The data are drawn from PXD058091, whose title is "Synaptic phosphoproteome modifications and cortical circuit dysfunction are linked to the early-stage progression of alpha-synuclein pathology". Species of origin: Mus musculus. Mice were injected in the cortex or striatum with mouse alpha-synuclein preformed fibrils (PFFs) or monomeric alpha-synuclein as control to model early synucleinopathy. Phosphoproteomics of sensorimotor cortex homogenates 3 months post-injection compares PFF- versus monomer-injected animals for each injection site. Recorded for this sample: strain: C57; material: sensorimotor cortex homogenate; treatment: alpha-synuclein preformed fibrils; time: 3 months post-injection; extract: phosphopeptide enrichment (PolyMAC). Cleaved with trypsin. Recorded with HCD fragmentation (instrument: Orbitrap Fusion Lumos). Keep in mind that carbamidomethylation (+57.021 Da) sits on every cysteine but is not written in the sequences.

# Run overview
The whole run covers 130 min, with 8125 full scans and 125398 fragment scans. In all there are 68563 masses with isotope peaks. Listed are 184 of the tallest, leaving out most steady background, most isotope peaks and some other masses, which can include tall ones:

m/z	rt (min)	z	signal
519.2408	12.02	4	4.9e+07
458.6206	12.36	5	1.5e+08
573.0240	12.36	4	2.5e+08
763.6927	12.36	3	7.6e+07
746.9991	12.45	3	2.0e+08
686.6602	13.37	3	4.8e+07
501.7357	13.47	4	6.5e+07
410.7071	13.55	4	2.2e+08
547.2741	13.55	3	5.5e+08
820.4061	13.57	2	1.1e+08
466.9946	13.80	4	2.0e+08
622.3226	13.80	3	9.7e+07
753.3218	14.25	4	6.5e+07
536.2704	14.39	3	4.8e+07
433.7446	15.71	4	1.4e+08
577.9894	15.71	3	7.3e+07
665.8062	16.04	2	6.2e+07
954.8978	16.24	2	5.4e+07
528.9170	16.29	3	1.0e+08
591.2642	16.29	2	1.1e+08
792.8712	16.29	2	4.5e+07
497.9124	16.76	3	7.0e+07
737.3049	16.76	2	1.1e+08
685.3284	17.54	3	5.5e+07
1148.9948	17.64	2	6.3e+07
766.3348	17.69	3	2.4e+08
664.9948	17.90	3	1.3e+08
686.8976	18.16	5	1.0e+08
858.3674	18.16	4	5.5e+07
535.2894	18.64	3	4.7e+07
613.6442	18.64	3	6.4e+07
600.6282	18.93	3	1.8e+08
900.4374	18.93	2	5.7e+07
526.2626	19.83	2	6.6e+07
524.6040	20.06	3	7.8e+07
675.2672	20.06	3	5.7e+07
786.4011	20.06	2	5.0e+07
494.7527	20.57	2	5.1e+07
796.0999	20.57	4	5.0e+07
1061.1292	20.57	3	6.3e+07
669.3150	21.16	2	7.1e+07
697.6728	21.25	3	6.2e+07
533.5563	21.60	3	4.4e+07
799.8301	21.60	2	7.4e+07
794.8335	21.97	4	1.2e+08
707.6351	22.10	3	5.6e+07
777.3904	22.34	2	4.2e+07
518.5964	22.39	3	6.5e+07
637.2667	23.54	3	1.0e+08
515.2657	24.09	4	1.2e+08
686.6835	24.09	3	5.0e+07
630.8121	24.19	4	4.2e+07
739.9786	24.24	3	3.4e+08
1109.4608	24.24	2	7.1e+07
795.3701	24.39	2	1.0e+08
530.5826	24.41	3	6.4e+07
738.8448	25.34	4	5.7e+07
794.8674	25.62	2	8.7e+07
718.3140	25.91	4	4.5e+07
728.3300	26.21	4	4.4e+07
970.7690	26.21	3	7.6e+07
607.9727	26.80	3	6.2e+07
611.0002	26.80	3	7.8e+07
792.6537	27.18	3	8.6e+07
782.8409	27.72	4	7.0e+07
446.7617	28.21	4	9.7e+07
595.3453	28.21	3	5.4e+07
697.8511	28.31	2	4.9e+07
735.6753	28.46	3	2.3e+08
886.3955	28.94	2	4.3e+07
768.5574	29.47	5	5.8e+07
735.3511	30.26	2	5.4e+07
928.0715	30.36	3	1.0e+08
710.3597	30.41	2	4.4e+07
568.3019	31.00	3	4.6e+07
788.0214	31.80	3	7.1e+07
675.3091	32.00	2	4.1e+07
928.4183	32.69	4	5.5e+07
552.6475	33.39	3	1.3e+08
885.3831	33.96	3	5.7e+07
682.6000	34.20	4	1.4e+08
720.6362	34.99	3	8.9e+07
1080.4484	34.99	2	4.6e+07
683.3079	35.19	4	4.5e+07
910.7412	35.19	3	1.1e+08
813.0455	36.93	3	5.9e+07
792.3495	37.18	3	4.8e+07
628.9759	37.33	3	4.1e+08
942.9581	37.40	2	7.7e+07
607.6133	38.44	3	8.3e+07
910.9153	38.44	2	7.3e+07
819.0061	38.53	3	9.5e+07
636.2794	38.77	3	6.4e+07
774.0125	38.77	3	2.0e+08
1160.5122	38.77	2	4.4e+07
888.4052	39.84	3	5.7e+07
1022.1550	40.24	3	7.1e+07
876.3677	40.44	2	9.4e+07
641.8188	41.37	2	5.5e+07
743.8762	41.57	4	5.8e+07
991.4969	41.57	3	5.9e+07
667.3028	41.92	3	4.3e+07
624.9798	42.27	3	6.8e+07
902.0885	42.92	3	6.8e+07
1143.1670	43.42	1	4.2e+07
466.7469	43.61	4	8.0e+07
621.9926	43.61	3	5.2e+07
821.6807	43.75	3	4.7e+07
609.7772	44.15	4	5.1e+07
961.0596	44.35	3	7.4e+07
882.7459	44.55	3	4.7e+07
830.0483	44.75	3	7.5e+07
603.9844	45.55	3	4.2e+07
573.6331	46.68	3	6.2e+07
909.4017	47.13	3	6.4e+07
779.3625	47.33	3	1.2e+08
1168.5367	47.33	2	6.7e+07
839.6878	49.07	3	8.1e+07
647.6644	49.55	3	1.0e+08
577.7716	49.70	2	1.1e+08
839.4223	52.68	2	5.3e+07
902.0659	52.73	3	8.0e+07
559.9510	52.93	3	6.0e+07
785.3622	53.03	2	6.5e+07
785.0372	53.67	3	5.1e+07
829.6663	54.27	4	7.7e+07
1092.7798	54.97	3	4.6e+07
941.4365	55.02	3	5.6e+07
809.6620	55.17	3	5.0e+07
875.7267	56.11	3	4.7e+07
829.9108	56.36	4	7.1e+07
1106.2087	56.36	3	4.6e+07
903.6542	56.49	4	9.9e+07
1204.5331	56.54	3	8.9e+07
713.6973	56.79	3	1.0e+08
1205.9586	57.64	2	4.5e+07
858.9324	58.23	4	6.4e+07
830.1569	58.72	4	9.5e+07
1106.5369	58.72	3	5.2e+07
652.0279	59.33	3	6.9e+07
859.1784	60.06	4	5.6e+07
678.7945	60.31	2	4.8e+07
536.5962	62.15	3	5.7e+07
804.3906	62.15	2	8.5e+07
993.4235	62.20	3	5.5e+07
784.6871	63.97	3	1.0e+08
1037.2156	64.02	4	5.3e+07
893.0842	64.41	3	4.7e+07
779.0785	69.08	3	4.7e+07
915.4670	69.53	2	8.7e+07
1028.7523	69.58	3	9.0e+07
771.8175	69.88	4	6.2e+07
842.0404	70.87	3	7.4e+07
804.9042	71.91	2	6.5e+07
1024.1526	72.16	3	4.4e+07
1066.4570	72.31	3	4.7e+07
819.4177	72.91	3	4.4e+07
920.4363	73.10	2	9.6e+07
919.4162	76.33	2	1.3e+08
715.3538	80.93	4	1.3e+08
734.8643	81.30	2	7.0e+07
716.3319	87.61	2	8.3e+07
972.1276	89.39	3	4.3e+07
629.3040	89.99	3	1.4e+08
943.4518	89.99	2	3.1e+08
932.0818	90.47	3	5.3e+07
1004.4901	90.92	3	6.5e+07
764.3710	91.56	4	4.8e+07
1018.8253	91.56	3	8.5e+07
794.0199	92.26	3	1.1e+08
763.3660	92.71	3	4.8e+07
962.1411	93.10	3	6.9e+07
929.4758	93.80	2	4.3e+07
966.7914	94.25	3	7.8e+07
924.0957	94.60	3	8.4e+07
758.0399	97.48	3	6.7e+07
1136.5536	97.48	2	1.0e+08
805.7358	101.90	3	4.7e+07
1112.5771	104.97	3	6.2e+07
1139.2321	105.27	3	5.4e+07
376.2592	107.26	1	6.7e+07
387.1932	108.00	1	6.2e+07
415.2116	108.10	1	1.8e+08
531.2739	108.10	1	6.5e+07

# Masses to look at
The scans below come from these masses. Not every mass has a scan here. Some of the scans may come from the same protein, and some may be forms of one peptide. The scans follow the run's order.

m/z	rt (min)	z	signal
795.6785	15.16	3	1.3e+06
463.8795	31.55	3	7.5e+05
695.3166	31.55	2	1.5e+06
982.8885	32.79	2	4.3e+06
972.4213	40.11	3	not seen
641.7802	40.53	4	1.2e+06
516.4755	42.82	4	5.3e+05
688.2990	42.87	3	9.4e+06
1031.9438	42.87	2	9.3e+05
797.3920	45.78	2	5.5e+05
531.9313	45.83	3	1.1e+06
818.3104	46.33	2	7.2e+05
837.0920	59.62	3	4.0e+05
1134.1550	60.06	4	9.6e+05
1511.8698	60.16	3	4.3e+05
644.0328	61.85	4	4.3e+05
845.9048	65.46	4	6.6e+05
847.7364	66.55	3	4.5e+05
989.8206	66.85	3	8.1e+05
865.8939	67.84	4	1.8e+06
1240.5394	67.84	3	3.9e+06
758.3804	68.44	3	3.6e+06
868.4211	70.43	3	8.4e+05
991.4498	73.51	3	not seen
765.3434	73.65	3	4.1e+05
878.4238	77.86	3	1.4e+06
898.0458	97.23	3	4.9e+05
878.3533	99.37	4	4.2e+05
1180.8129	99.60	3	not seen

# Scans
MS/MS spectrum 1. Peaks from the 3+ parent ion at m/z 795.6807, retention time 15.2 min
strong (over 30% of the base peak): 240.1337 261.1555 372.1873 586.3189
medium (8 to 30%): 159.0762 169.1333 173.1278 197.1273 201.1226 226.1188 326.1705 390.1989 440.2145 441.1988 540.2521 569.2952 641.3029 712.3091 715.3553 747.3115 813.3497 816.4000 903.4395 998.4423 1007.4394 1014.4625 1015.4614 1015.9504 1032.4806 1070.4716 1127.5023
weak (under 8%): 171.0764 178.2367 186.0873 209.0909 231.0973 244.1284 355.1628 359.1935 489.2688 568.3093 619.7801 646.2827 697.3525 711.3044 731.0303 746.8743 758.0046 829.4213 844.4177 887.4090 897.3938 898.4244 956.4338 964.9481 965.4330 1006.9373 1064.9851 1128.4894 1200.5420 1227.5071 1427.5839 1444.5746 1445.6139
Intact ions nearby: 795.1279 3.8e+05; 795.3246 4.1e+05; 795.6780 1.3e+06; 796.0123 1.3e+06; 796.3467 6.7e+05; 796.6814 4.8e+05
Peak identities: 261.1555: y2 +NK | 390.1989: y3 +E | 489.2688: y4 +V | 586.3189: y5 +P | 715.3553: y6 +E | 816.4000: y7 +T | 903.4395: y8 +S | 1032.4806: y9 +E | 159.0762: b2 +GT | 359.1935: b4 +VT | 829.4213: b8 | 244.1284: y2-NH3 | 372.1873: y3-H2O | 568.3093: y5-H2O | 569.2952: y5-NH3 | 697.3525: y6-H2O | 1014.4625: y9-H2O | 1015.4614: y9-NH3 | 1200.5420: y11-NH3 | 964.9481: y18-H3PO4 2+ | 1064.9851: y20-H3PO4 2+ | 240.1337: b3-H2O | 898.4244: b9-H3PO4 | 1070.4716: b11-H3PO4 | 1127.5023: b12-H3PO4 | 169.1333: PV-CO internal | 173.1278: TV-CO internal | 186.0873: GQ internal | 197.1273: PV internal | 201.1226: TV internal | 231.0973: TE internal | 326.1705: EPV internal | 440.2145: PVEN internal
Candidate: GTVTGERQS[Phospho]GDGQESTEPVENK
Confidence in the match: 98%
Other candidates: none close
Protein: Protein CASC3 (Casc3, Q8K3W3)

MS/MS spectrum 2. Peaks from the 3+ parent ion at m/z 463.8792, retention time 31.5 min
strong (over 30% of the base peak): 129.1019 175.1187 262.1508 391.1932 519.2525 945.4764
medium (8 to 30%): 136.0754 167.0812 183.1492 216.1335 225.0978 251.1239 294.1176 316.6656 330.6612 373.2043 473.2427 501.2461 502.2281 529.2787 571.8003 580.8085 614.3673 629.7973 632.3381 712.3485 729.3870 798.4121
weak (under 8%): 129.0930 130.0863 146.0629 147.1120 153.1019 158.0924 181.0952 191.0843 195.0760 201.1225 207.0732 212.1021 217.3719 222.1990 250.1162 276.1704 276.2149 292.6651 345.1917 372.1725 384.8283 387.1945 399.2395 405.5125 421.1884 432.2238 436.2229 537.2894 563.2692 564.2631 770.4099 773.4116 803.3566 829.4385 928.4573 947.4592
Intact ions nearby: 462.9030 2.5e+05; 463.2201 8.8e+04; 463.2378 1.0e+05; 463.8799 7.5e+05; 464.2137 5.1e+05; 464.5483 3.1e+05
Peak identities: 175.1187: y1 +R | 262.1508: y2 +S | 391.1932: y3 +E | 519.2525: y4 +Q | 632.3381: y5 +I | 729.3870: y6 +P | 629.7973: y10 2+ | 158.0924: y1-NH3 | 501.2461: y4-H2O | 502.2281: y4-NH3 | 251.1239: y4-H2O 2+ | 798.4121: y7-H3PO4 | 945.4764: y8-H3PO4 | 473.2427: y8-H3PO4 2+ | 537.2894: y9-H3PO4 2+ | 580.8085: y10-H3PO4 2+ | 563.2692: b5-H3PO4 | 330.6612: b6-H3PO4 2+ | 191.0843: a2 | 216.1335: SK internal | 276.1704: KF internal
Candidate: MSKFS[Phospho]PIQESR
Confidence in the match: 99%
Other candidates: none close
Protein: Protein piccolo (Pclo, Q9QYX7)

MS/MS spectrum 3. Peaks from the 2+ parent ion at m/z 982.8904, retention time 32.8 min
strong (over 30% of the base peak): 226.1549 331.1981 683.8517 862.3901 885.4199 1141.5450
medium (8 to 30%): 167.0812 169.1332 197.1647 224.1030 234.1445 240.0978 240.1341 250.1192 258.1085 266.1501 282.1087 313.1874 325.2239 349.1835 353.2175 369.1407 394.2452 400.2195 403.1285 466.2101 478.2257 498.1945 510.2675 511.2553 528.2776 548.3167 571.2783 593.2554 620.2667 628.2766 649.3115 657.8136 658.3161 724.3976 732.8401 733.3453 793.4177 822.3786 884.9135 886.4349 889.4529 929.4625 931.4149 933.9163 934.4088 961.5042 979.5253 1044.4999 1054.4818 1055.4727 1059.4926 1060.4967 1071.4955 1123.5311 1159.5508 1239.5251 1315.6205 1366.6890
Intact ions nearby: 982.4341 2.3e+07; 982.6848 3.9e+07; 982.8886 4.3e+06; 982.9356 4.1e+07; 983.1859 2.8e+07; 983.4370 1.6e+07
Peak identities: 349.1835: y3 +SSR | 478.2257: y4 +E | 593.2554: y5 +D | 862.3901: y8 +PTA | 1239.5251: y11 +PLS[Phospho] | 620.2667: y11 2+ | 732.8401: y13 2+ +PK | 931.4149: y9-H3PO4 | 466.2101: y9-H3PO4 2+ | 1044.4999: y10-H3PO4 | 1141.5450: y11-H3PO4 | 571.2783: y11-H3PO4 2+ | 1366.6890: y13-H3PO4 | 683.8517: y13-H3PO4 2+ | 403.1285: b4-H3PO4 | 628.2766: b6-H3PO4 | 733.3453: y13 2+ M+1
Candidate: S[Phospho]MSDPKPLS[Phospho]PTADESSR
Confidence in the match: 75%
Other candidates: SMS[Phospho]DPKPLS[Phospho]PTADESSR (prob. 20%)
Positional isomers that this scan does not fully resolve.
Protein: Protein piccolo (Pclo, Q9QYX7)

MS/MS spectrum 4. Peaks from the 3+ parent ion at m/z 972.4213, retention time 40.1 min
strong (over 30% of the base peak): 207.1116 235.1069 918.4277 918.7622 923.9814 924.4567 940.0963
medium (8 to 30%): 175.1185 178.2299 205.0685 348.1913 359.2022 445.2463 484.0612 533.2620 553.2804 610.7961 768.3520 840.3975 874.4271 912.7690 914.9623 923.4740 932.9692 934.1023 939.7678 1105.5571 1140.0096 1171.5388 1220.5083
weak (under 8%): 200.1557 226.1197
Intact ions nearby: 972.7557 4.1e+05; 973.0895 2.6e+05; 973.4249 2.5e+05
Peak identities: 175.1185: y1 +R | 359.2022: y3 +PS | 445.2463: y8 2+ | 1105.5571: y10 +SE | 553.2804: y10 2+ | 610.7961: y11 2+ +D | 1220.5083: y21 2+ | 235.1069: b2 +AY | 348.1913: b3 +L | 207.1116: a2 | 939.7678: prec-H3PO4 3+ | 940.0963: prec-H3PO4 3+ M+1
Candidate: AYLQGVAEDRDYM[Oxidation]S[Phospho]DSEVSSTRPSR
Confidence in the match: 45%
Other candidates: AYLQGVAEDRDY[Phospho]M[Oxidation]SDSEVSSTRPSR (prob. 45%)
Positional isomers that this scan does not fully resolve.
Protein: Protein piccolo (Pclo, Q9QYX7)

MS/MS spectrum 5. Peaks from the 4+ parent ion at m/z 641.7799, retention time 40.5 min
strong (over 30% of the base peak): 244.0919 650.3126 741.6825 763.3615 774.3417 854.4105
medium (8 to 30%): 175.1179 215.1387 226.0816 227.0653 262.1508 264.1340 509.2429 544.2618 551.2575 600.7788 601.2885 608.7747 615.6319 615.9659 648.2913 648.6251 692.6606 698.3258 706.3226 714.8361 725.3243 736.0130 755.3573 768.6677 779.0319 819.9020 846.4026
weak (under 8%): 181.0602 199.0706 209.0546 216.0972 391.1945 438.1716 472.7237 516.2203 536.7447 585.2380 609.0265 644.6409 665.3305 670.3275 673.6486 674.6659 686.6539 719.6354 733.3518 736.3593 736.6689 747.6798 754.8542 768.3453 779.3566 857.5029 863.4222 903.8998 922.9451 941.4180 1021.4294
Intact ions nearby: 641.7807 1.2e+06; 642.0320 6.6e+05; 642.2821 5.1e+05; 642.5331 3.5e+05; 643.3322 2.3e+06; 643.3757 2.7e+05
Peak identities: 175.1179: y1 +R | 262.1508: y2 +S | 391.1945: y3 +E | 472.7237: y7 2+ | 536.7447: y8 2+ +Q | 600.7788: y9 2+ +Q | 650.3126: y10 2+ +V | 714.8361: y11 2+ +E | 763.3615: y12 2+ +P | 509.2429: y12 3+ | 819.9020: y13 2+ +L | 648.2913: y15 3+ +HS[Phospho] | 725.3243: y18 3+ +GSS | 774.3417: y19 3+ +F | 244.0919: b2 +DQ | 754.8542: y12-NH3 2+ | 854.4105: y14-H3PO4 2+ | 922.9451: y15-H3PO4 2+ | 226.0816: b2-H2O | 227.0653: b2-NH3 | 941.4180: b9-H3PO4 | 216.0972: a2 | 648.6251: y15 3+ M+1 | 755.3573: y12-NH3 2+ M+1
Candidate: DQFGSSHS[Phospho]LPEVQQHMREESR
Confidence in the match: 65%
Other candidates: DQFGS[Phospho]SHSLPEVQQHMREESR (prob. 15%); DQFGSS[Phospho]HSLPEVQQHMREESR (prob. 15%)
Positional isomers that this scan does not fully resolve.
Protein: Protein piccolo (Pclo, Q9QYX7)

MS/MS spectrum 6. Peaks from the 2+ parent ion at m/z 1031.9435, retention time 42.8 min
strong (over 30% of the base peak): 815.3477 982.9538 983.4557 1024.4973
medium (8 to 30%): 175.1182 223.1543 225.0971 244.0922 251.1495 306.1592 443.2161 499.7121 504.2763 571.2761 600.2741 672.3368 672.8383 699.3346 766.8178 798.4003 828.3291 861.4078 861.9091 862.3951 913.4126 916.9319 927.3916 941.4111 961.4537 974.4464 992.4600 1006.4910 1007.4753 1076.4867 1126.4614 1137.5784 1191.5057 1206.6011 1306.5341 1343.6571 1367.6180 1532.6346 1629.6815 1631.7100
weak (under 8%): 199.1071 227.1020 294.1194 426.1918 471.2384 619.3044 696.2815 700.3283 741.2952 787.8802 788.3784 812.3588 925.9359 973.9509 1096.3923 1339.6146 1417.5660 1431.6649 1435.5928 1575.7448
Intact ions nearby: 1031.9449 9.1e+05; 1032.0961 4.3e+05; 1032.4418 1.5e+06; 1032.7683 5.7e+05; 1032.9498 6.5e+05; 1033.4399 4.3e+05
Peak identities: 175.1182: y1 +R | 306.1592: y2 +M | 443.2161: y3 +H | 571.2761: y4 +Q | 699.3346: y5 +Q | 798.4003: y6 +V | 1024.4973: y8 +PE | 1137.5784: y9 +L | 244.0922: b2 +DQ | 426.1918: y3-NH3 | 1006.4910: y8-H2O | 1007.4753: y8-NH3 | 1206.6011: y10-H3PO4 | 1343.6571: y11-H3PO4 | 672.3368: y11-H3PO4 2+ | 787.8802: y14-H3PO4 2+ | 861.4078: y15-H3PO4 2+ | 741.2952: b7-H2O | 828.3291: b8-H3PO4 | 941.4111: b9-H3PO4 | 982.9538: prec-H3PO4 2+ | 199.1071: PE-CO internal | 225.0971: SH internal | 227.1020: PE internal | 672.8383: y11-H3PO4 2+ M+1 | 788.3784: y14-H3PO4 2+ M+1 | 861.9091: y15-H3PO4 2+ M+1 | 983.4557: prec-H3PO4 2+ M+1
Candidate: DQFGSSHS[Phospho]LPEVQQHMR
Confidence in the match: 99%
Other candidates: none close
Protein: Protein piccolo (Pclo, Q9QYX7)

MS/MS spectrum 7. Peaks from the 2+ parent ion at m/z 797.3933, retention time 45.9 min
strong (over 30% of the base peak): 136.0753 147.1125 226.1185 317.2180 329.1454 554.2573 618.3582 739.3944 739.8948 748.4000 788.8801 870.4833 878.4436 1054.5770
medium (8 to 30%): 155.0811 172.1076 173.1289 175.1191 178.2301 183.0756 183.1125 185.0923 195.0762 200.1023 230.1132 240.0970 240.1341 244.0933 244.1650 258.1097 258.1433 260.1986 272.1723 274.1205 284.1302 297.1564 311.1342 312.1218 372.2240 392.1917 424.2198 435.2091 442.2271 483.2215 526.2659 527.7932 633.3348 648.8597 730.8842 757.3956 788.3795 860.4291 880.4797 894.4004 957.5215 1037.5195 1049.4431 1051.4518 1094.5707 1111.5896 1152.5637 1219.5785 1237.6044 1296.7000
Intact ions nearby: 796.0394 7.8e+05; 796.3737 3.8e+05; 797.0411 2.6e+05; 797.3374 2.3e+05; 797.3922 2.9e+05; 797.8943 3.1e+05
Peak identities: 147.1125: y1 +K | 260.1986: y2 +I | 317.2180: y3 +G | 618.3582: y6 +PGF | 1152.5637: y10 | 633.3348: y11 2+ +L | 200.1023: b2 +QA | 329.1454: b3 +E | 442.2271: b4 +L | 957.5215: y9-H3PO4 | 1054.5770: y10-H3PO4 | 527.7932: y10-H3PO4 2+ | 1296.7000: y12-H3PO4 | 648.8597: y12-H3PO4 2+ | 183.0756: b2-NH3 | 311.1342: b3-H2O | 312.1218: b3-NH3 | 424.2198: b4-H2O | 878.4436: b8-H3PO4 | 172.1076: a2 | 748.4000: prec-H3PO4 2+ | 788.3795: prec-H2O 2+ | 788.8801: prec-NH3 2+ | 155.0811: PG internal
Candidate: QAELPNRS[Phospho]PGFGIK
Confidence in the match: 99%
Other candidates: none close
Protein: Pre-mRNA-processing factor 40 homolog B (Prpf40b, Q80W14)

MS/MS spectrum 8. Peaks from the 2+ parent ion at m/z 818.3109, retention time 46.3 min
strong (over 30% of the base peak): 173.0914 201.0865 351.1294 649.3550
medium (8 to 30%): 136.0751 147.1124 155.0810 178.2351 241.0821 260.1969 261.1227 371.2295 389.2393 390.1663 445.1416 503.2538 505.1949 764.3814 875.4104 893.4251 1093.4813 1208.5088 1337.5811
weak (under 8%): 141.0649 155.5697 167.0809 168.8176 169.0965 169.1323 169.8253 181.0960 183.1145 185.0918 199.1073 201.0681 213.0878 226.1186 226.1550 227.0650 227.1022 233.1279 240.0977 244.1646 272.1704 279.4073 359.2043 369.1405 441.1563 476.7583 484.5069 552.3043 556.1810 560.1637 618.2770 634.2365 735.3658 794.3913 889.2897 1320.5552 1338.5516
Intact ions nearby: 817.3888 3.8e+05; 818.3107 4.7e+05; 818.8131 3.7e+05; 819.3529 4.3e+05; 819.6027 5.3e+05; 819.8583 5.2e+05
Peak identities: 147.1124: y1 +K | 260.1969: y2 +L | 389.2393: y3 +E | 552.3043: y4 +Y | 649.3550: y5 +P | 764.3814: y6 +D | 893.4251: y7 +E | 201.0865: b2 +AE | 371.2295: y3-H2O | 875.4104: y7-H2O | 1093.4813: y9-H3PO4 | 1208.5088: y10-H3PO4 | 889.2897: b8-H3PO4 | 173.0914: a2 | 185.0918: DP-CO internal | 213.0878: DP internal | 233.1279: PY-CO internal | 261.1227: PY internal | 390.1663: PYE internal | 505.1949: EDPY internal | 136.0751: immonium Y
Candidate: AEEDS[Phospho]MEDPYELK
Confidence in the match: 99%
Other candidates: none close
Protein: Protein piccolo (Pclo, Q9QYX7)

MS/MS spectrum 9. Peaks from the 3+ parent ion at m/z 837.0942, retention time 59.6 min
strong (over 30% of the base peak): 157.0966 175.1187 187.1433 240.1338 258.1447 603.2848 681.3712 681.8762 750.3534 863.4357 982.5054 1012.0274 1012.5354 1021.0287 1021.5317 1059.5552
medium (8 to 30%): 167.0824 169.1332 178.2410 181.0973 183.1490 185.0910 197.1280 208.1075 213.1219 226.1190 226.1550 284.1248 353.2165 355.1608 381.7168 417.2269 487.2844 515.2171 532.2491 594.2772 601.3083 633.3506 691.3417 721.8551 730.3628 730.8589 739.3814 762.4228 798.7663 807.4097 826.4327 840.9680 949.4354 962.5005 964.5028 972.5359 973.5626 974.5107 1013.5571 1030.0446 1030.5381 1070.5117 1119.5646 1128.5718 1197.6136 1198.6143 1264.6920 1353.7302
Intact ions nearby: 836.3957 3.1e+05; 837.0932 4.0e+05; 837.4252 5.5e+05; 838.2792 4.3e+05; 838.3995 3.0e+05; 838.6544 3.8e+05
Peak identities: 175.1187: y1 +R | 532.2491: y5 | 603.2848: y6 +A | 750.3534: y7 +F | 863.4357: y8 +I | 962.5005: y9 +V | 1059.5552: y10 +P | 157.0966: b2 +GV | 258.1447: b3 +T | 515.2171: y5-NH3 | 1128.5718: y11-H2O | 1021.0287: y19-H3PO4 2+ | 240.1338: b3-H2O | 353.2165: b4-H2O | 633.3506: b12-H3PO4 2+ | 417.2269: PYR internal | 1021.5317: y19-H3PO4 2+ M+1
Candidate: GVTIPYRPKPSS[Phospho]SPVIFAGGQDR
Confidence in the match: 40%
Other candidates: GVTIPYRPKPSSS[Phospho]PVIFAGGQDR (prob. 35%); GVTIPYRPKPS[Phospho]SSPVIFAGGQDR (prob. 25%)
Positional isomers that this scan does not fully resolve.
Protein: Poly(rC)-binding protein 2 (Pcbp2, Q61990)

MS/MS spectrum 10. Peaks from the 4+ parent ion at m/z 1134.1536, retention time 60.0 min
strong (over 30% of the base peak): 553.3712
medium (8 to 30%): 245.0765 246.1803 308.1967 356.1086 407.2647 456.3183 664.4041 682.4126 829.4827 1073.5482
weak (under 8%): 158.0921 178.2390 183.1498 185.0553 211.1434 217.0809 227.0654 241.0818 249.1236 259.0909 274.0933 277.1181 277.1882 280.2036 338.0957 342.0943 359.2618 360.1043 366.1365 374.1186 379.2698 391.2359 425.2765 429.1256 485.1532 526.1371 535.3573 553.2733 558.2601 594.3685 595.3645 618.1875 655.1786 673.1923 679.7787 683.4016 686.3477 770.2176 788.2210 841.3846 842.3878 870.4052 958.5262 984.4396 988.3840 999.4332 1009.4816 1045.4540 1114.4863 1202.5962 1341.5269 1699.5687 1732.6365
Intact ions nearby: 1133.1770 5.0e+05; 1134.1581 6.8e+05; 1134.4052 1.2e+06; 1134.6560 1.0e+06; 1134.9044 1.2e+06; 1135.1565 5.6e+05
Peak identities: 246.1803: y2 +VK | 359.2618: y3 +I | 456.3183: y4 +P | 553.3712: y5 +P | 277.1882: y5 2+ | 682.4126: y6 +E | 829.4827: y7 +F | 958.5262: y8 +E | 1073.5482: y9 +D | 1202.5962: y10 +E | 686.3477: b6 | 664.4041: y6-H2O | 999.4332: b9-H3PO4 | 158.0921: a2 | 183.1498: PI-CO internal | 211.1434: PI internal | 217.0809: ED-CO internal | 227.0654: ED-H2O internal | 241.0818: EE-H2O internal | 245.0765: ED internal | 249.1236: EF-CO internal | 259.0909: EE internal | 277.1181: EF internal | 308.1967: PPI internal | 342.0943: DED-H2O internal | 356.1086: EDE-H2O internal | 360.1043: DED internal | 374.1186: EDE internal | 407.2647: PPIV internal
Candidate: NAKKEDS[Phospho]DEDEDEEDEDDS[Phospho]DEDEDDEEEDEFEPPIVK
Confidence in the match: 90%
Other candidates: none close
Protein: Nucleolin (Ncl, P09405)

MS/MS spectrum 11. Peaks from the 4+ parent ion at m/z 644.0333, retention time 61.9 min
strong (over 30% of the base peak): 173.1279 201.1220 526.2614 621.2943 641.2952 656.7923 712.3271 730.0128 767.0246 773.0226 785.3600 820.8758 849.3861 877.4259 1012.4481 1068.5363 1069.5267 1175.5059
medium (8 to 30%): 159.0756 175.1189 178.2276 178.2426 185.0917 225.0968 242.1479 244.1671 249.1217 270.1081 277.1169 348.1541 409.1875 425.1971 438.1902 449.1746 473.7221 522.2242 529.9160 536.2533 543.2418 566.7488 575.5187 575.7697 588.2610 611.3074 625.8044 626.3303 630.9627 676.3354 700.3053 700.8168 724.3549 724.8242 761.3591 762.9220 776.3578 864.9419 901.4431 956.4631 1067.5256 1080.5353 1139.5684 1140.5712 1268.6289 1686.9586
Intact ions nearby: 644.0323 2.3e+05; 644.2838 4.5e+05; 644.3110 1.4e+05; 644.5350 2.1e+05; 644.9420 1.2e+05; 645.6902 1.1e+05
Peak identities: 175.1189: y1 +R | 526.2614: y4 +TSY | 641.2952: y5 +D | 712.3271: y6 +A | 849.3861: y7 +H | 425.1971: y7 2+ | 1012.4481: y8 +Y | 1175.5059: y9 +Y | 588.2610: y9 2+ | 656.7923: y10 2+ +H | 438.1902: y10 3+ | 700.3053: y11 2+ +S | 785.3600: y13 2+ +GL | 820.8758: y14 2+ +A | 877.4259: y15 2+ +L | 630.9627: y16 3+ +H | 159.0756: b2 +GT | 348.1541: y6-NH3 2+ | 776.3578: y13-H2O 2+ | 270.1081: b3-H2O | 173.1279: LS-CO internal | 201.1220: LS internal | 225.0968: SH internal | 242.1479: LAG internal
Candidate: GTES[Phospho]LDHLAGLSHYYHADTSYR
Confidence in the match: 85%
Other candidates: GT[Phospho]ESLDHLAGLSHYYHADTSYR (prob. 15%)
Positional isomers that this scan does not fully resolve.
Protein: Protein piccolo (Pclo, Q9QYX7)

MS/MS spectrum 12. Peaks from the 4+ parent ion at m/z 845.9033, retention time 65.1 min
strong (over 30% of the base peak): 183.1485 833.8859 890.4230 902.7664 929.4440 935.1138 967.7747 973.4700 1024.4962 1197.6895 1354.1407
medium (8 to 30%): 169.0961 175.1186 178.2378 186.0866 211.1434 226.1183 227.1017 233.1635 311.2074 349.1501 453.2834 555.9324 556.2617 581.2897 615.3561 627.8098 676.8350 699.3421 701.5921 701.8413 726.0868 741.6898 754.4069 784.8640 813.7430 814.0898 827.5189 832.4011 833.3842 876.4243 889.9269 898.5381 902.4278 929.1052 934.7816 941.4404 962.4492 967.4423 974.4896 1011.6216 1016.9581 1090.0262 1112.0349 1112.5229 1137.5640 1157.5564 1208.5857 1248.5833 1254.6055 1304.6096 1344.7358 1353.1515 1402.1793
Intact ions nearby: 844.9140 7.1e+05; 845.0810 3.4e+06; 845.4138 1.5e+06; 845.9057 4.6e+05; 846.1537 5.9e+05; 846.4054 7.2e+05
Peak identities: 175.1186: y1 +R | 1024.4962: y8 | 967.4423: y25 3+ | 1304.6096: y23-H3PO4 2+ | 1353.1515: y24-H3PO4 2+ | 967.7747: y25 3+ M+1
Candidate: AAAGPLPPISADTRDQFGSS[Phospho]HSLPEVQQHMR
Confidence in the match: 15%
Other candidates: AAAGPLPPISADTRDQFGS[Phospho]SHSLPEVQQHMR (prob. 15%); AAAGPLPPIS[Phospho]ADTRDQFGSSHSLPEVQQHMR (prob. 15%); AAAGPLPPISADTRDQFGSSHS[Phospho]LPEVQQHMR (prob. 10%); anything else (prob. 45%)
Positional isomers that this scan does not fully resolve.
Protein: Protein piccolo (Pclo, Q9QYX7), if the peptide is right

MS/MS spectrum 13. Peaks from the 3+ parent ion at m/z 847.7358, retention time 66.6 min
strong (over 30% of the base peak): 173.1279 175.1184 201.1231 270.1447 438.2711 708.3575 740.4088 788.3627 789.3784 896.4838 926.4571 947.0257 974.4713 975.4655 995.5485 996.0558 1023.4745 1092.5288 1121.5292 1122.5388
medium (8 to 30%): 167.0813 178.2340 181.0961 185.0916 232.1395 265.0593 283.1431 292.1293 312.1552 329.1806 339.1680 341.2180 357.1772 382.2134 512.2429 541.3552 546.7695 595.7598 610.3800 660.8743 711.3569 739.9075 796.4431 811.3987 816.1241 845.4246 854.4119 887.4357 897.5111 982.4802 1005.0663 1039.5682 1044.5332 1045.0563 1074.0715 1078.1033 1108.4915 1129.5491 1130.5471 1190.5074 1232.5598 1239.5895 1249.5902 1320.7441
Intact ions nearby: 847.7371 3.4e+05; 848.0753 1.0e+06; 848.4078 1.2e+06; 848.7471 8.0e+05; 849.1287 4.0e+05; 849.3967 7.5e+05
Peak identities: 175.1184: y1 +R | 232.1395: y2 +G | 181.0961: y3 2+ +E | 788.3627: y7 | 887.4357: y8 +V | 974.4713: y9 +S | 1121.5292: y10 +F | 1249.5902: y11 +Q | 854.4119: b8 | 982.4802: b9 +Q | 1129.5491: b10 +F | 1232.5598: y11-NH3 | 1122.5388: y10 M+1 | 1130.5471: b10 M+1
Candidate: LACTHTGIQFYQFSVGNQQEGR
Confidence in the match: 99%
Other candidates: none close
Protein: WD repeat-containing protein 7 (Wdr7, Q920I9)

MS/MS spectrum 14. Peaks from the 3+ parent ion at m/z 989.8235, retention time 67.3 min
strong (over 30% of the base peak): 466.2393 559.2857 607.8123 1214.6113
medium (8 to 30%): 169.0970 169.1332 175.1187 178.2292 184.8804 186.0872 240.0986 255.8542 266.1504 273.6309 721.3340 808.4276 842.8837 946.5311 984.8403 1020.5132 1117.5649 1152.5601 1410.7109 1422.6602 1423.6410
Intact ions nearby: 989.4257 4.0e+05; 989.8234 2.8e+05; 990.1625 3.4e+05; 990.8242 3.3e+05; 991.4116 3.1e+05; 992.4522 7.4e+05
Peak identities: 175.1187: y1 +R | 466.2393: y4 +GFS | 808.4276: y7 +KVD | 1020.5132: y9 +PD | 1117.5649: y10 +P | 559.2857: y10 2+ | 1214.6113: y11 +P | 607.8123: y11 2+ | 1152.5601: y22 2+ | 169.0970: PA internal | 266.1504: PPA internal
Candidate: LPPASTPTSPSSPGLS[Phospho]PVPPPDKVDGFSR
Confidence in the match: 40%
Other candidates: LPPASTPTSPSS[Phospho]PGLSPVPPPDKVDGFSR (prob. 20%); LPPASTPTS[Phospho]PSSPGLSPVPPPDKVDGFSR (prob. 15%); LPPAST[Phospho]PTSPSSPGLSPVPPPDKVDGFSR (prob. 5%); anything else (prob. 20%)
Positional isomers that this scan does not fully resolve.
Protein: Serine/threonine-protein phosphatase 2A 56 kDa regulatory subunit beta isoform (Ppp2r5b, Q6PD28), if the peptide is right

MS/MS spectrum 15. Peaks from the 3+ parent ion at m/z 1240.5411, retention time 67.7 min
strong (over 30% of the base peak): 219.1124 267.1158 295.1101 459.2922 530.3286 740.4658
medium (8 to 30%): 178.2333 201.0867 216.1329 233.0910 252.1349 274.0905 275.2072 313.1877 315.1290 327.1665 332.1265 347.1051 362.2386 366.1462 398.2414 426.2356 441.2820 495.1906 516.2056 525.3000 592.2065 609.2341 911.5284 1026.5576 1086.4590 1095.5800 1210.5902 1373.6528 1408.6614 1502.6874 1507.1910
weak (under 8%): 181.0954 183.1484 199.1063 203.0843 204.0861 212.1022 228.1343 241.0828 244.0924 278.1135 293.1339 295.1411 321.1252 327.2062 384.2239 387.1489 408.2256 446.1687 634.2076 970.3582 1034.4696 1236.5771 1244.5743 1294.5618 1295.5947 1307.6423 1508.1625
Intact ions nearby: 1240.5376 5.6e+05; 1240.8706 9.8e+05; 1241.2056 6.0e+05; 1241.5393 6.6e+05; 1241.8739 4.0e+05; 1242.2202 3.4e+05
Peak identities: 275.2072: y2 +KK | 362.2386: y3 +S | 459.2922: y4 +P | 530.3286: y5 +A | 740.4658: y7 +PI | 911.5284: y9 +GN | 1026.5576: y10 +D | 295.1101: b2 +YM | 366.1462: b3 +A | 495.1906: b4 +E | 609.2341: b5 +N | 441.2820: y4-H2O | 1095.5800: y11-H3PO4 | 1507.1910: y28-H3PO4 2+ | 592.2065: b5-NH3 | 267.1158: a2 | 181.0954: PT-H2O internal | 199.1063: PT internal | 201.0867: AE internal | 203.0843: MA internal | 212.1022: NP internal | 216.1329: SK internal | 228.1343: VQ internal | 244.0924: EN internal | 313.1877: PSK internal | 315.1290: AEN internal | 327.1665: PTAG internal | 332.1265: MAE internal | 384.2239: GVVQ internal | 387.1489: QEE internal | 426.2356: PTAGV internal | 446.1687: MAEN internal | 525.3000: PTAGVV internal
Candidate: YMAENPTAGVVQEEEEDNLEYDS[Phospho]DGNPIAPSKK
Confidence in the match: 99%
Other candidates: none close
Protein: ATP-dependent RNA helicase DDX42 (Ddx42, Q810A7)

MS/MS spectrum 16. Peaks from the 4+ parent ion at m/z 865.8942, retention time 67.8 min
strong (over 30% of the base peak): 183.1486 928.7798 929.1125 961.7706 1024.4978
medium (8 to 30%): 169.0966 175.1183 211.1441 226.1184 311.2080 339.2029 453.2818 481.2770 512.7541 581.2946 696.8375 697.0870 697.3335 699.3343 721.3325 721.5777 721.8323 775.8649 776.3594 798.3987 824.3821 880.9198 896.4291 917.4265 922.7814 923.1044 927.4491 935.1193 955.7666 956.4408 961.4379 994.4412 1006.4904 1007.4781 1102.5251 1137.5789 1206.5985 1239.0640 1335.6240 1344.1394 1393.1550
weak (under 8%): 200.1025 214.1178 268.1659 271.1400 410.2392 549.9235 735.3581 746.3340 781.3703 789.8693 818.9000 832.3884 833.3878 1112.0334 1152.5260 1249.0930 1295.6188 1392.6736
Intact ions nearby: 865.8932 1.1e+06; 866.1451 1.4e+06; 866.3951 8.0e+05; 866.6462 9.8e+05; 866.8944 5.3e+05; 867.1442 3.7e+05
Peak identities: 175.1183: y1 +R | 699.3343: y5 | 798.3987: y6 +V | 927.4491: y7 +E | 1024.4978: y8 +P | 512.7541: y8 2+ | 1137.5789: y9 +L | 721.3325: y11 2+ +HS[Phospho] | 214.1178: b3 +AAA | 271.1400: b4 +G | 481.2770: b6 +PL | 781.3703: y6-NH3 | 1006.4904: y8-H2O | 1007.4781: y8-NH3 | 1206.5985: y10-H3PO4 | 453.2818: a6 | 200.1025: AAG internal | 226.1184: AGP internal | 268.1659: GPL internal | 339.2029: AGPL internal | 581.2946: PPISAD internal | 721.8323: y11 2+ M+1
Candidate: AAAGPLPPISADTRDQFGS[Phospho]SHS[Phospho]LPEVQQHMR
Confidence in the match: 25%
Other candidates: AAAGPLPPIS[Phospho]ADTRDQFGSSHS[Phospho]LPEVQQHMR (prob. 20%); AAAGPLPPISADTRDQFGSS[Phospho]HS[Phospho]LPEVQQHMR (prob. 20%); AAAGPLPPISADT[Phospho]RDQFGSSHS[Phospho]LPEVQQHMR (prob. 10%); anything else (prob. 25%)
Positional isomers that this scan does not fully resolve.
Protein: Protein piccolo (Pclo, Q9QYX7), if the peptide is right

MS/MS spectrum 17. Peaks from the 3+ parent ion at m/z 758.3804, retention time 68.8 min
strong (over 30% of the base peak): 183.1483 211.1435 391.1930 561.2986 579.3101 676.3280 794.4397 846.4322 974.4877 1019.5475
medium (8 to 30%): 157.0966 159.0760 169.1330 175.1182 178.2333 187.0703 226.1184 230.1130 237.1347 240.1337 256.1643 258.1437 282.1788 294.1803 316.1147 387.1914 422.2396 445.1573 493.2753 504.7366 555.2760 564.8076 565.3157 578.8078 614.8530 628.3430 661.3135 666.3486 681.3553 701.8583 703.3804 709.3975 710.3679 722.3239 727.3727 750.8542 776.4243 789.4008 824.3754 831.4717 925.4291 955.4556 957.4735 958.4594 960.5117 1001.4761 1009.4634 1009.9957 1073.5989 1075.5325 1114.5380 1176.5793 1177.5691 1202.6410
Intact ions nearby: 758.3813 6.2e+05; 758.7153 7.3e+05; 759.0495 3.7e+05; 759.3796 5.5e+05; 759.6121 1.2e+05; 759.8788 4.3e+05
Peak identities: -
Candidate: not identified
Several fragments fit a peptide of similar m/z: DAEELEKWIQEK [z=2] - 187.0703: b2 | 316.1147: b3 | 445.1573: b4 | 703.3804: y5 | 831.4717: y6 | 960.5117: y7 | 1073.5989: y8 | 1114.5380: b9 | 1202.6410: y9

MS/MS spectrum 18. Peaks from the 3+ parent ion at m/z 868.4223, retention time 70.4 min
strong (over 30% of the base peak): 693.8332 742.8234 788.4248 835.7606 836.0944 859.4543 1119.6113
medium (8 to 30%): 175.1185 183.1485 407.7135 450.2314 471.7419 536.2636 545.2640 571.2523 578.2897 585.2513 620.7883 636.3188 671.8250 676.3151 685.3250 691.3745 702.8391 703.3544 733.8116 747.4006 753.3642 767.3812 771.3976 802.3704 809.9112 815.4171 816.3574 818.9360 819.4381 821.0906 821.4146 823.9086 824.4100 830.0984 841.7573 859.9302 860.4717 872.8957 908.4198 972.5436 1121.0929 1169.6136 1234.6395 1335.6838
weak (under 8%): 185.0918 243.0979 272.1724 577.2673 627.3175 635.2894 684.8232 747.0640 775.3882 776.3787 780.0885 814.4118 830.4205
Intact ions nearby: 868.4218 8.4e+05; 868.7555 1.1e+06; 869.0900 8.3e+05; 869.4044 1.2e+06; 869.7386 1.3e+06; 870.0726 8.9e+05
Peak identities: 175.1185: y1 +R | 450.2314: y4 +TSS | 578.2897: y5 +Q | 691.3745: y6 +L | 788.4248: y7 +P | 859.4543: y8 +A | 972.5436: y9 +L | 1119.6113: y10 +F | 1234.6395: y11 +D | 1335.6838: y12 +T | 585.2513: b9 2+ | 742.8234: b12 2+ +VTD | 816.3574: b13 2+ +F | 872.8957: b14 2+ +L | 908.4198: b15 2+ +A | 771.3976: y7-NH3 | 185.0918: b2-H2O | 814.4118: b7-H3PO4 | 407.7135: b7-H3PO4 2+ | 471.7419: b8-H3PO4 2+ | 536.2636: b9-H3PO4 2+ | 636.3188: b11-H3PO4 2+ | 693.8332: b12-H3PO4 2+ | 733.8116: b12-H2O 2+ | 823.9086: b14-H3PO4 2+ | 835.7606: prec-H3PO4 3+ | 824.4100: b14-H3PO4 2+ M+1 | 836.0944: prec-H3PO4 3+ M+1
Candidate: TTETRRS[Phospho]QEVTDFLAPLQTSSR
Confidence in the match: 45%
Other candidates: T[Phospho]TETRRSQEVTDFLAPLQTSSR (prob. 25%); TT[Phospho]ETRRSQEVTDFLAPLQTSSR (prob. 20%); TTET[Phospho]RRSQEVTDFLAPLQTSSR (prob. 10%)
Positional isomers that this scan does not fully resolve.
Protein: Protein piccolo (Pclo, Q9QYX7)

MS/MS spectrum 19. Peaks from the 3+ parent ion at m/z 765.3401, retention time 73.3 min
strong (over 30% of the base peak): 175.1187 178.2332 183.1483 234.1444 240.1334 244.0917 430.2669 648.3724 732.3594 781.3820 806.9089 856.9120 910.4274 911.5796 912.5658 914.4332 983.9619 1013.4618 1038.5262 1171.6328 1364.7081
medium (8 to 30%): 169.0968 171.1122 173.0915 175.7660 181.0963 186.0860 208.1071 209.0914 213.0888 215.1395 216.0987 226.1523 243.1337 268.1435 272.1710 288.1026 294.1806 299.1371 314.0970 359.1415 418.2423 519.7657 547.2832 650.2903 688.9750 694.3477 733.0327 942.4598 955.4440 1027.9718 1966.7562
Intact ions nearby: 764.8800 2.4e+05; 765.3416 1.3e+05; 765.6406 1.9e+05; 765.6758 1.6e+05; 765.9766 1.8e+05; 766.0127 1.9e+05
Peak identities: 175.1187: y1 +R | 418.2423: y4 +GSV | 547.2832: y5 +E | 694.3477: y6 +F | 781.3820: y7 +S | 910.4274: y8 +E | 1038.5262: y9 +K | 519.7657: y9 2+ | 856.9120: y15 2+ | 914.4332: y16 2+ +D | 171.1122: b2 +GL | 1013.4618: y18-H3PO4 2+ | 240.1334: b3-H3PO4
Candidate: GLS[Phospho]EDTTEETLKESFEGSVR
Confidence in the match: 98%
Other candidates: none close
Protein: Nucleolin (Ncl, P09405)

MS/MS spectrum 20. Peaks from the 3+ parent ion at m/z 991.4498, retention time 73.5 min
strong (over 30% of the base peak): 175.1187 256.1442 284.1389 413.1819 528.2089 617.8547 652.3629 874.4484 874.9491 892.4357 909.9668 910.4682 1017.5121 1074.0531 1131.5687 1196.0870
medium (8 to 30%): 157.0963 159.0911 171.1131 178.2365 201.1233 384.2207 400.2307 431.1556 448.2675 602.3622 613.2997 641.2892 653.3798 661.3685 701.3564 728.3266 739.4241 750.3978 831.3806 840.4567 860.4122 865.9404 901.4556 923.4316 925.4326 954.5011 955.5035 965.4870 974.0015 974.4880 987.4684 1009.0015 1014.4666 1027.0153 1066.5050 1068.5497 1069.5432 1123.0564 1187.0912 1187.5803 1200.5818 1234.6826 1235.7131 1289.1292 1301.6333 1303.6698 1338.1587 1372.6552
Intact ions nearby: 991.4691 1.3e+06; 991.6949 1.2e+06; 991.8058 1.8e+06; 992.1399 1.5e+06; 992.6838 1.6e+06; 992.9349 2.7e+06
Peak identities: -
Candidate: no peptide assigned

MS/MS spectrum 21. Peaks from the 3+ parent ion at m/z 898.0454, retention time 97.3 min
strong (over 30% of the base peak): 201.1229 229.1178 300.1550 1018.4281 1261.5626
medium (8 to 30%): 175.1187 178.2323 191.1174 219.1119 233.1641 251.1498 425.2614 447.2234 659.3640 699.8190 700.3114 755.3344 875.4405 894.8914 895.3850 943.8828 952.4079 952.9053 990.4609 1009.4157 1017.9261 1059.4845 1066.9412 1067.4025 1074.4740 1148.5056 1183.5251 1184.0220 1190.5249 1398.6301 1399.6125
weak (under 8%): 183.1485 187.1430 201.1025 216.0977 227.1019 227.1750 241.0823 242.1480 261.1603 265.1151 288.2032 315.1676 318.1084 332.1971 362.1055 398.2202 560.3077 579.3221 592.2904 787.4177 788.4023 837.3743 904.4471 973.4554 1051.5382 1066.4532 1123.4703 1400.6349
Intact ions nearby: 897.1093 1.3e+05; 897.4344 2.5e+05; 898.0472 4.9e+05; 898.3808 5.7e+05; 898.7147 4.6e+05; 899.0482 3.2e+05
Peak identities: 175.1187: y1 +R | 288.2032: y2 +L | 425.2614: y3 +H | 659.3640: y5 +AY | 788.4023: y6 +E | 875.4405: y7 +S | 990.4609: y8 +D | 943.8828: y15 2+ | 229.1178: b2 +DI | 300.1550: b3 +A | 447.2234: b4 +F | 560.3077: b5 +I | 1059.4845: y9-H3PO4 | 1190.5249: y10-H3PO4 | 1261.5626: y11-H3PO4 | 1398.6301: y12-H3PO4 | 699.8190: y12-H3PO4 2+ | 837.3743: y14-H3PO4 2+ | 894.8914: y15-H3PO4 2+ | 952.4079: y16-H3PO4 2+ | 1017.9261: y17-H3PO4 2+ | 1074.4740: y18-H3PO4 2+ | 1183.5251: y20-H3PO4 2+ | 201.1229: a2 | 191.1174: AF-CO internal | 219.1119: AF internal | 233.1641: FI-CO internal | 251.1498: HL internal | 261.1603: FI internal | 332.1971: IAF internal | 895.3850: y15-H3PO4 2+ M+1 | 952.9053: y16-H3PO4 2+ M+1 | 1018.4281: y17-H3PO4 2+ M+1 | 1184.0220: y20-H3PO4 2+ M+1
Candidate: DIAFIMDDFQHAMS[Phospho]DSEAYHLR
Confidence in the match: 99%
Other candidates: none close
Protein: Protein piccolo (Pclo, Q9QYX7)

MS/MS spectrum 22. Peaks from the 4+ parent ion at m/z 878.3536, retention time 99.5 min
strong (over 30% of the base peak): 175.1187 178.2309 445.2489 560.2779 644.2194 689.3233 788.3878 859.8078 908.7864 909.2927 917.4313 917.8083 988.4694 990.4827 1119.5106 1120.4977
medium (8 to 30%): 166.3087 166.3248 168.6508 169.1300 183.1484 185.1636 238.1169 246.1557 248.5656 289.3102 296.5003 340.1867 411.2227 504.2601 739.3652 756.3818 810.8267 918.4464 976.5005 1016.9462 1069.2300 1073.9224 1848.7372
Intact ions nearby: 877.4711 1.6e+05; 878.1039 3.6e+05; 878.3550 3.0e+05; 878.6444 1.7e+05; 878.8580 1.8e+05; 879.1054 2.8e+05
Peak identities: 175.1187: y1 +R | 246.1557: y2 +A | 445.2489: y4 +QA | 560.2779: y5 +D | 689.3233: y6 +E | 788.3878: y7 +V | 917.4313: y8 +E | 988.4694: y9 +A | 1119.5106: y10 +M | 756.3818: b6 | 644.2194: b16 3+ | 908.7864: b15-NH3 2+ | 340.1867: PLE internal | 411.2227: PLEA internal | 909.2927: b15-NH3 2+ M+1
Candidate: QQFHSKPADS[Phospho]DS[Phospho]DDDPLEAFMAEVEDQAAR as its M+1 isotope
Confidence in the match: 55%
Other candidates: QQFHS[Phospho]KPADS[Phospho]DSDDDPLEAFMAEVEDQAAR as its M+1 isotope (prob. 15%); QQFHS[Phospho]KPADSDS[Phospho]DDDPLEAFMAEVEDQAAR as its M+1 isotope (prob. 15%); anything else (prob. 15%)
Positional isomers that this scan does not fully resolve.
Protein: ATP-dependent RNA helicase DDX42 (Ddx42, Q810A7)

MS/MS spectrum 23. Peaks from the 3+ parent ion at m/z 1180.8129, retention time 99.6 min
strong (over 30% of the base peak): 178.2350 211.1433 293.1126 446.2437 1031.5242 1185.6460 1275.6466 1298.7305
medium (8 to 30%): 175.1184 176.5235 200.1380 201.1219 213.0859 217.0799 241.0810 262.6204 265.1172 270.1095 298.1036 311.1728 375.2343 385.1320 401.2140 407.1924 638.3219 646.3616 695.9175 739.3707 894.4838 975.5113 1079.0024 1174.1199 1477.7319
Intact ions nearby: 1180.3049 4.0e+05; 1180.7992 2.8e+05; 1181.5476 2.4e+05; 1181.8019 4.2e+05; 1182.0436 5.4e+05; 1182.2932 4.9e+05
Peak identities: 175.1184: y1 +R | 375.2343: y3 +TV | 1031.5242: y8 | 1275.6466: y10 +PF | 638.3219: y10 2+ | 1079.0024: y18 2+ | 293.1126: b2 +YE | 265.1172: a2
Candidate: YEEGES[Phospho]EAES[Phospho]ITSFMDVSNPFHQLYDTVR
Confidence in the match: 50%
Other candidates: YEEGES[Phospho]EAESITS[Phospho]FMDVSNPFHQLYDTVR (prob. 5%); YEEGESEAES[Phospho]ITS[Phospho]FMDVSNPFHQLYDTVR (prob. 5%); YEEGES[Phospho]EAESITSFMDVS[Phospho]NPFHQLYDTVR (prob. 5%); anything else (prob. 35%)
Positional isomers that this scan does not fully resolve.
Protein: Protein polybromo-1 (Pbrm1, Q8BSQ9), if the peptide is right

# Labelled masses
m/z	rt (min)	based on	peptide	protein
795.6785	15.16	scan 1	GTVTGERQS[Phospho]GDGQESTEPVENK	Casc3
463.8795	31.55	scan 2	MSKFS[Phospho]PIQESR	Pclo
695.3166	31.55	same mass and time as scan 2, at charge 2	MSKFS[Phospho]PIQESR	Pclo
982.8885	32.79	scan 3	S[Phospho]MSDPKPLS[Phospho]PTADESSR (site uncertain)	Pclo
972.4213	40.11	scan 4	AYLQGVAEDRDYM[Oxidation]S[Phospho]DSEVSSTRPSR (site uncertain)	Pclo
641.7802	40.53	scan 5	DQFGSSHS[Phospho]LPEVQQHMREESR (site uncertain)	Pclo
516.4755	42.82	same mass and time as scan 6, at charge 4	DQFGSSHS[Phospho]LPEVQQHMR	Pclo
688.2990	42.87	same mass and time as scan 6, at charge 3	DQFGSSHS[Phospho]LPEVQQHMR	Pclo
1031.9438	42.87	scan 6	DQFGSSHS[Phospho]LPEVQQHMR	Pclo
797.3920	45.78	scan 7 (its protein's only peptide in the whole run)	QAELPNRS[Phospho]PGFGIK	Prpf40b (rests on one peptide)
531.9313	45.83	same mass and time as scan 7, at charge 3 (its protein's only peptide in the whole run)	QAELPNRS[Phospho]PGFGIK	Prpf40b (rests on one peptide)
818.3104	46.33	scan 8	AEEDS[Phospho]MEDPYELK	Pclo
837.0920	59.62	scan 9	GVTIPYRPKPSS[Phospho]SPVIFAGGQDR (site uncertain)	Pcbp2
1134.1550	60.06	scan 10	NAKKEDS[Phospho]DEDEDEEDEDDS[Phospho]DEDEDDEEEDEFEPPIVK	Ncl
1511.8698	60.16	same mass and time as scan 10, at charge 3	NAKKEDS[Phospho]DEDEDEEDEDDS[Phospho]DEDEDDEEEDEFEPPIVK	Ncl
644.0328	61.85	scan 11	GTES[Phospho]LDHLAGLSHYYHADTSYR (site uncertain)	Pclo
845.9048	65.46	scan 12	AAAGPLPPISADTRDQFGSS[Phospho]HSLPEVQQHMR (only a guess)	Pclo, if the peptide is right
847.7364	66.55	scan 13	LACTHTGIQFYQFSVGNQQEGR	Wdr7
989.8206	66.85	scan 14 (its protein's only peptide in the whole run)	LPPASTPTSPSSPGLS[Phospho]PVPPPDKVDGFSR (only a guess)	Ppp2r5b, if the peptide is right (rests on one peptide)
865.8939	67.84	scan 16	AAAGPLPPISADTRDQFGS[Phospho]SHS[Phospho]LPEVQQHMR (only a guess)	Pclo, if the peptide is right
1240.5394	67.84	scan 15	YMAENPTAGVVQEEEEDNLEYDS[Phospho]DGNPIAPSKK	Ddx42
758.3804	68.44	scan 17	unknown	-
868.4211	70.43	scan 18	TTETRRS[Phospho]QEVTDFLAPLQTSSR (site uncertain)	Pclo
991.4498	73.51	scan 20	unknown	-
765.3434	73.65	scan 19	GLS[Phospho]EDTTEETLKESFEGSVR	Ncl
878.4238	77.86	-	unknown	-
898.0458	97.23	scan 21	DIAFIMDDFQHAMS[Phospho]DSEAYHLR	Pclo
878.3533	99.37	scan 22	QQFHSKPADS[Phospho]DS[Phospho]DDDPLEAFMAEVEDQAAR as its M+1 isotope (site uncertain)	Ddx42
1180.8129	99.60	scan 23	YEEGES[Phospho]EAES[Phospho]ITSFMDVSNPFHQLYDTVR (uncertain)	Pbrm1, if the peptide is right

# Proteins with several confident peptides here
- Scans 2, 3, 4, 5, 6, 8, 11, 18 and 21: 9 peptides of Protein piccolo (Pclo, Q9QYX7). These scans cover residues 3608-3624, 3750-3774, 4010-4031, 4038-4050, 4063-4084, 4128-4138, 4318-4338 and 4345-4366 of its 5068 residues. Scans 12 and 16 may belong here too.
- Scans 10 and 19: 2 peptides of Nucleolin (Ncl, P09405). These scans cover residues 139-175 and 575-594 of its 707 residues.
- Scans 15 and 22: 2 peptides of ATP-dependent RNA helicase DDX42 (Ddx42, Q810A7). These scans cover residues 100-129 and 163-195 of its 929 residues.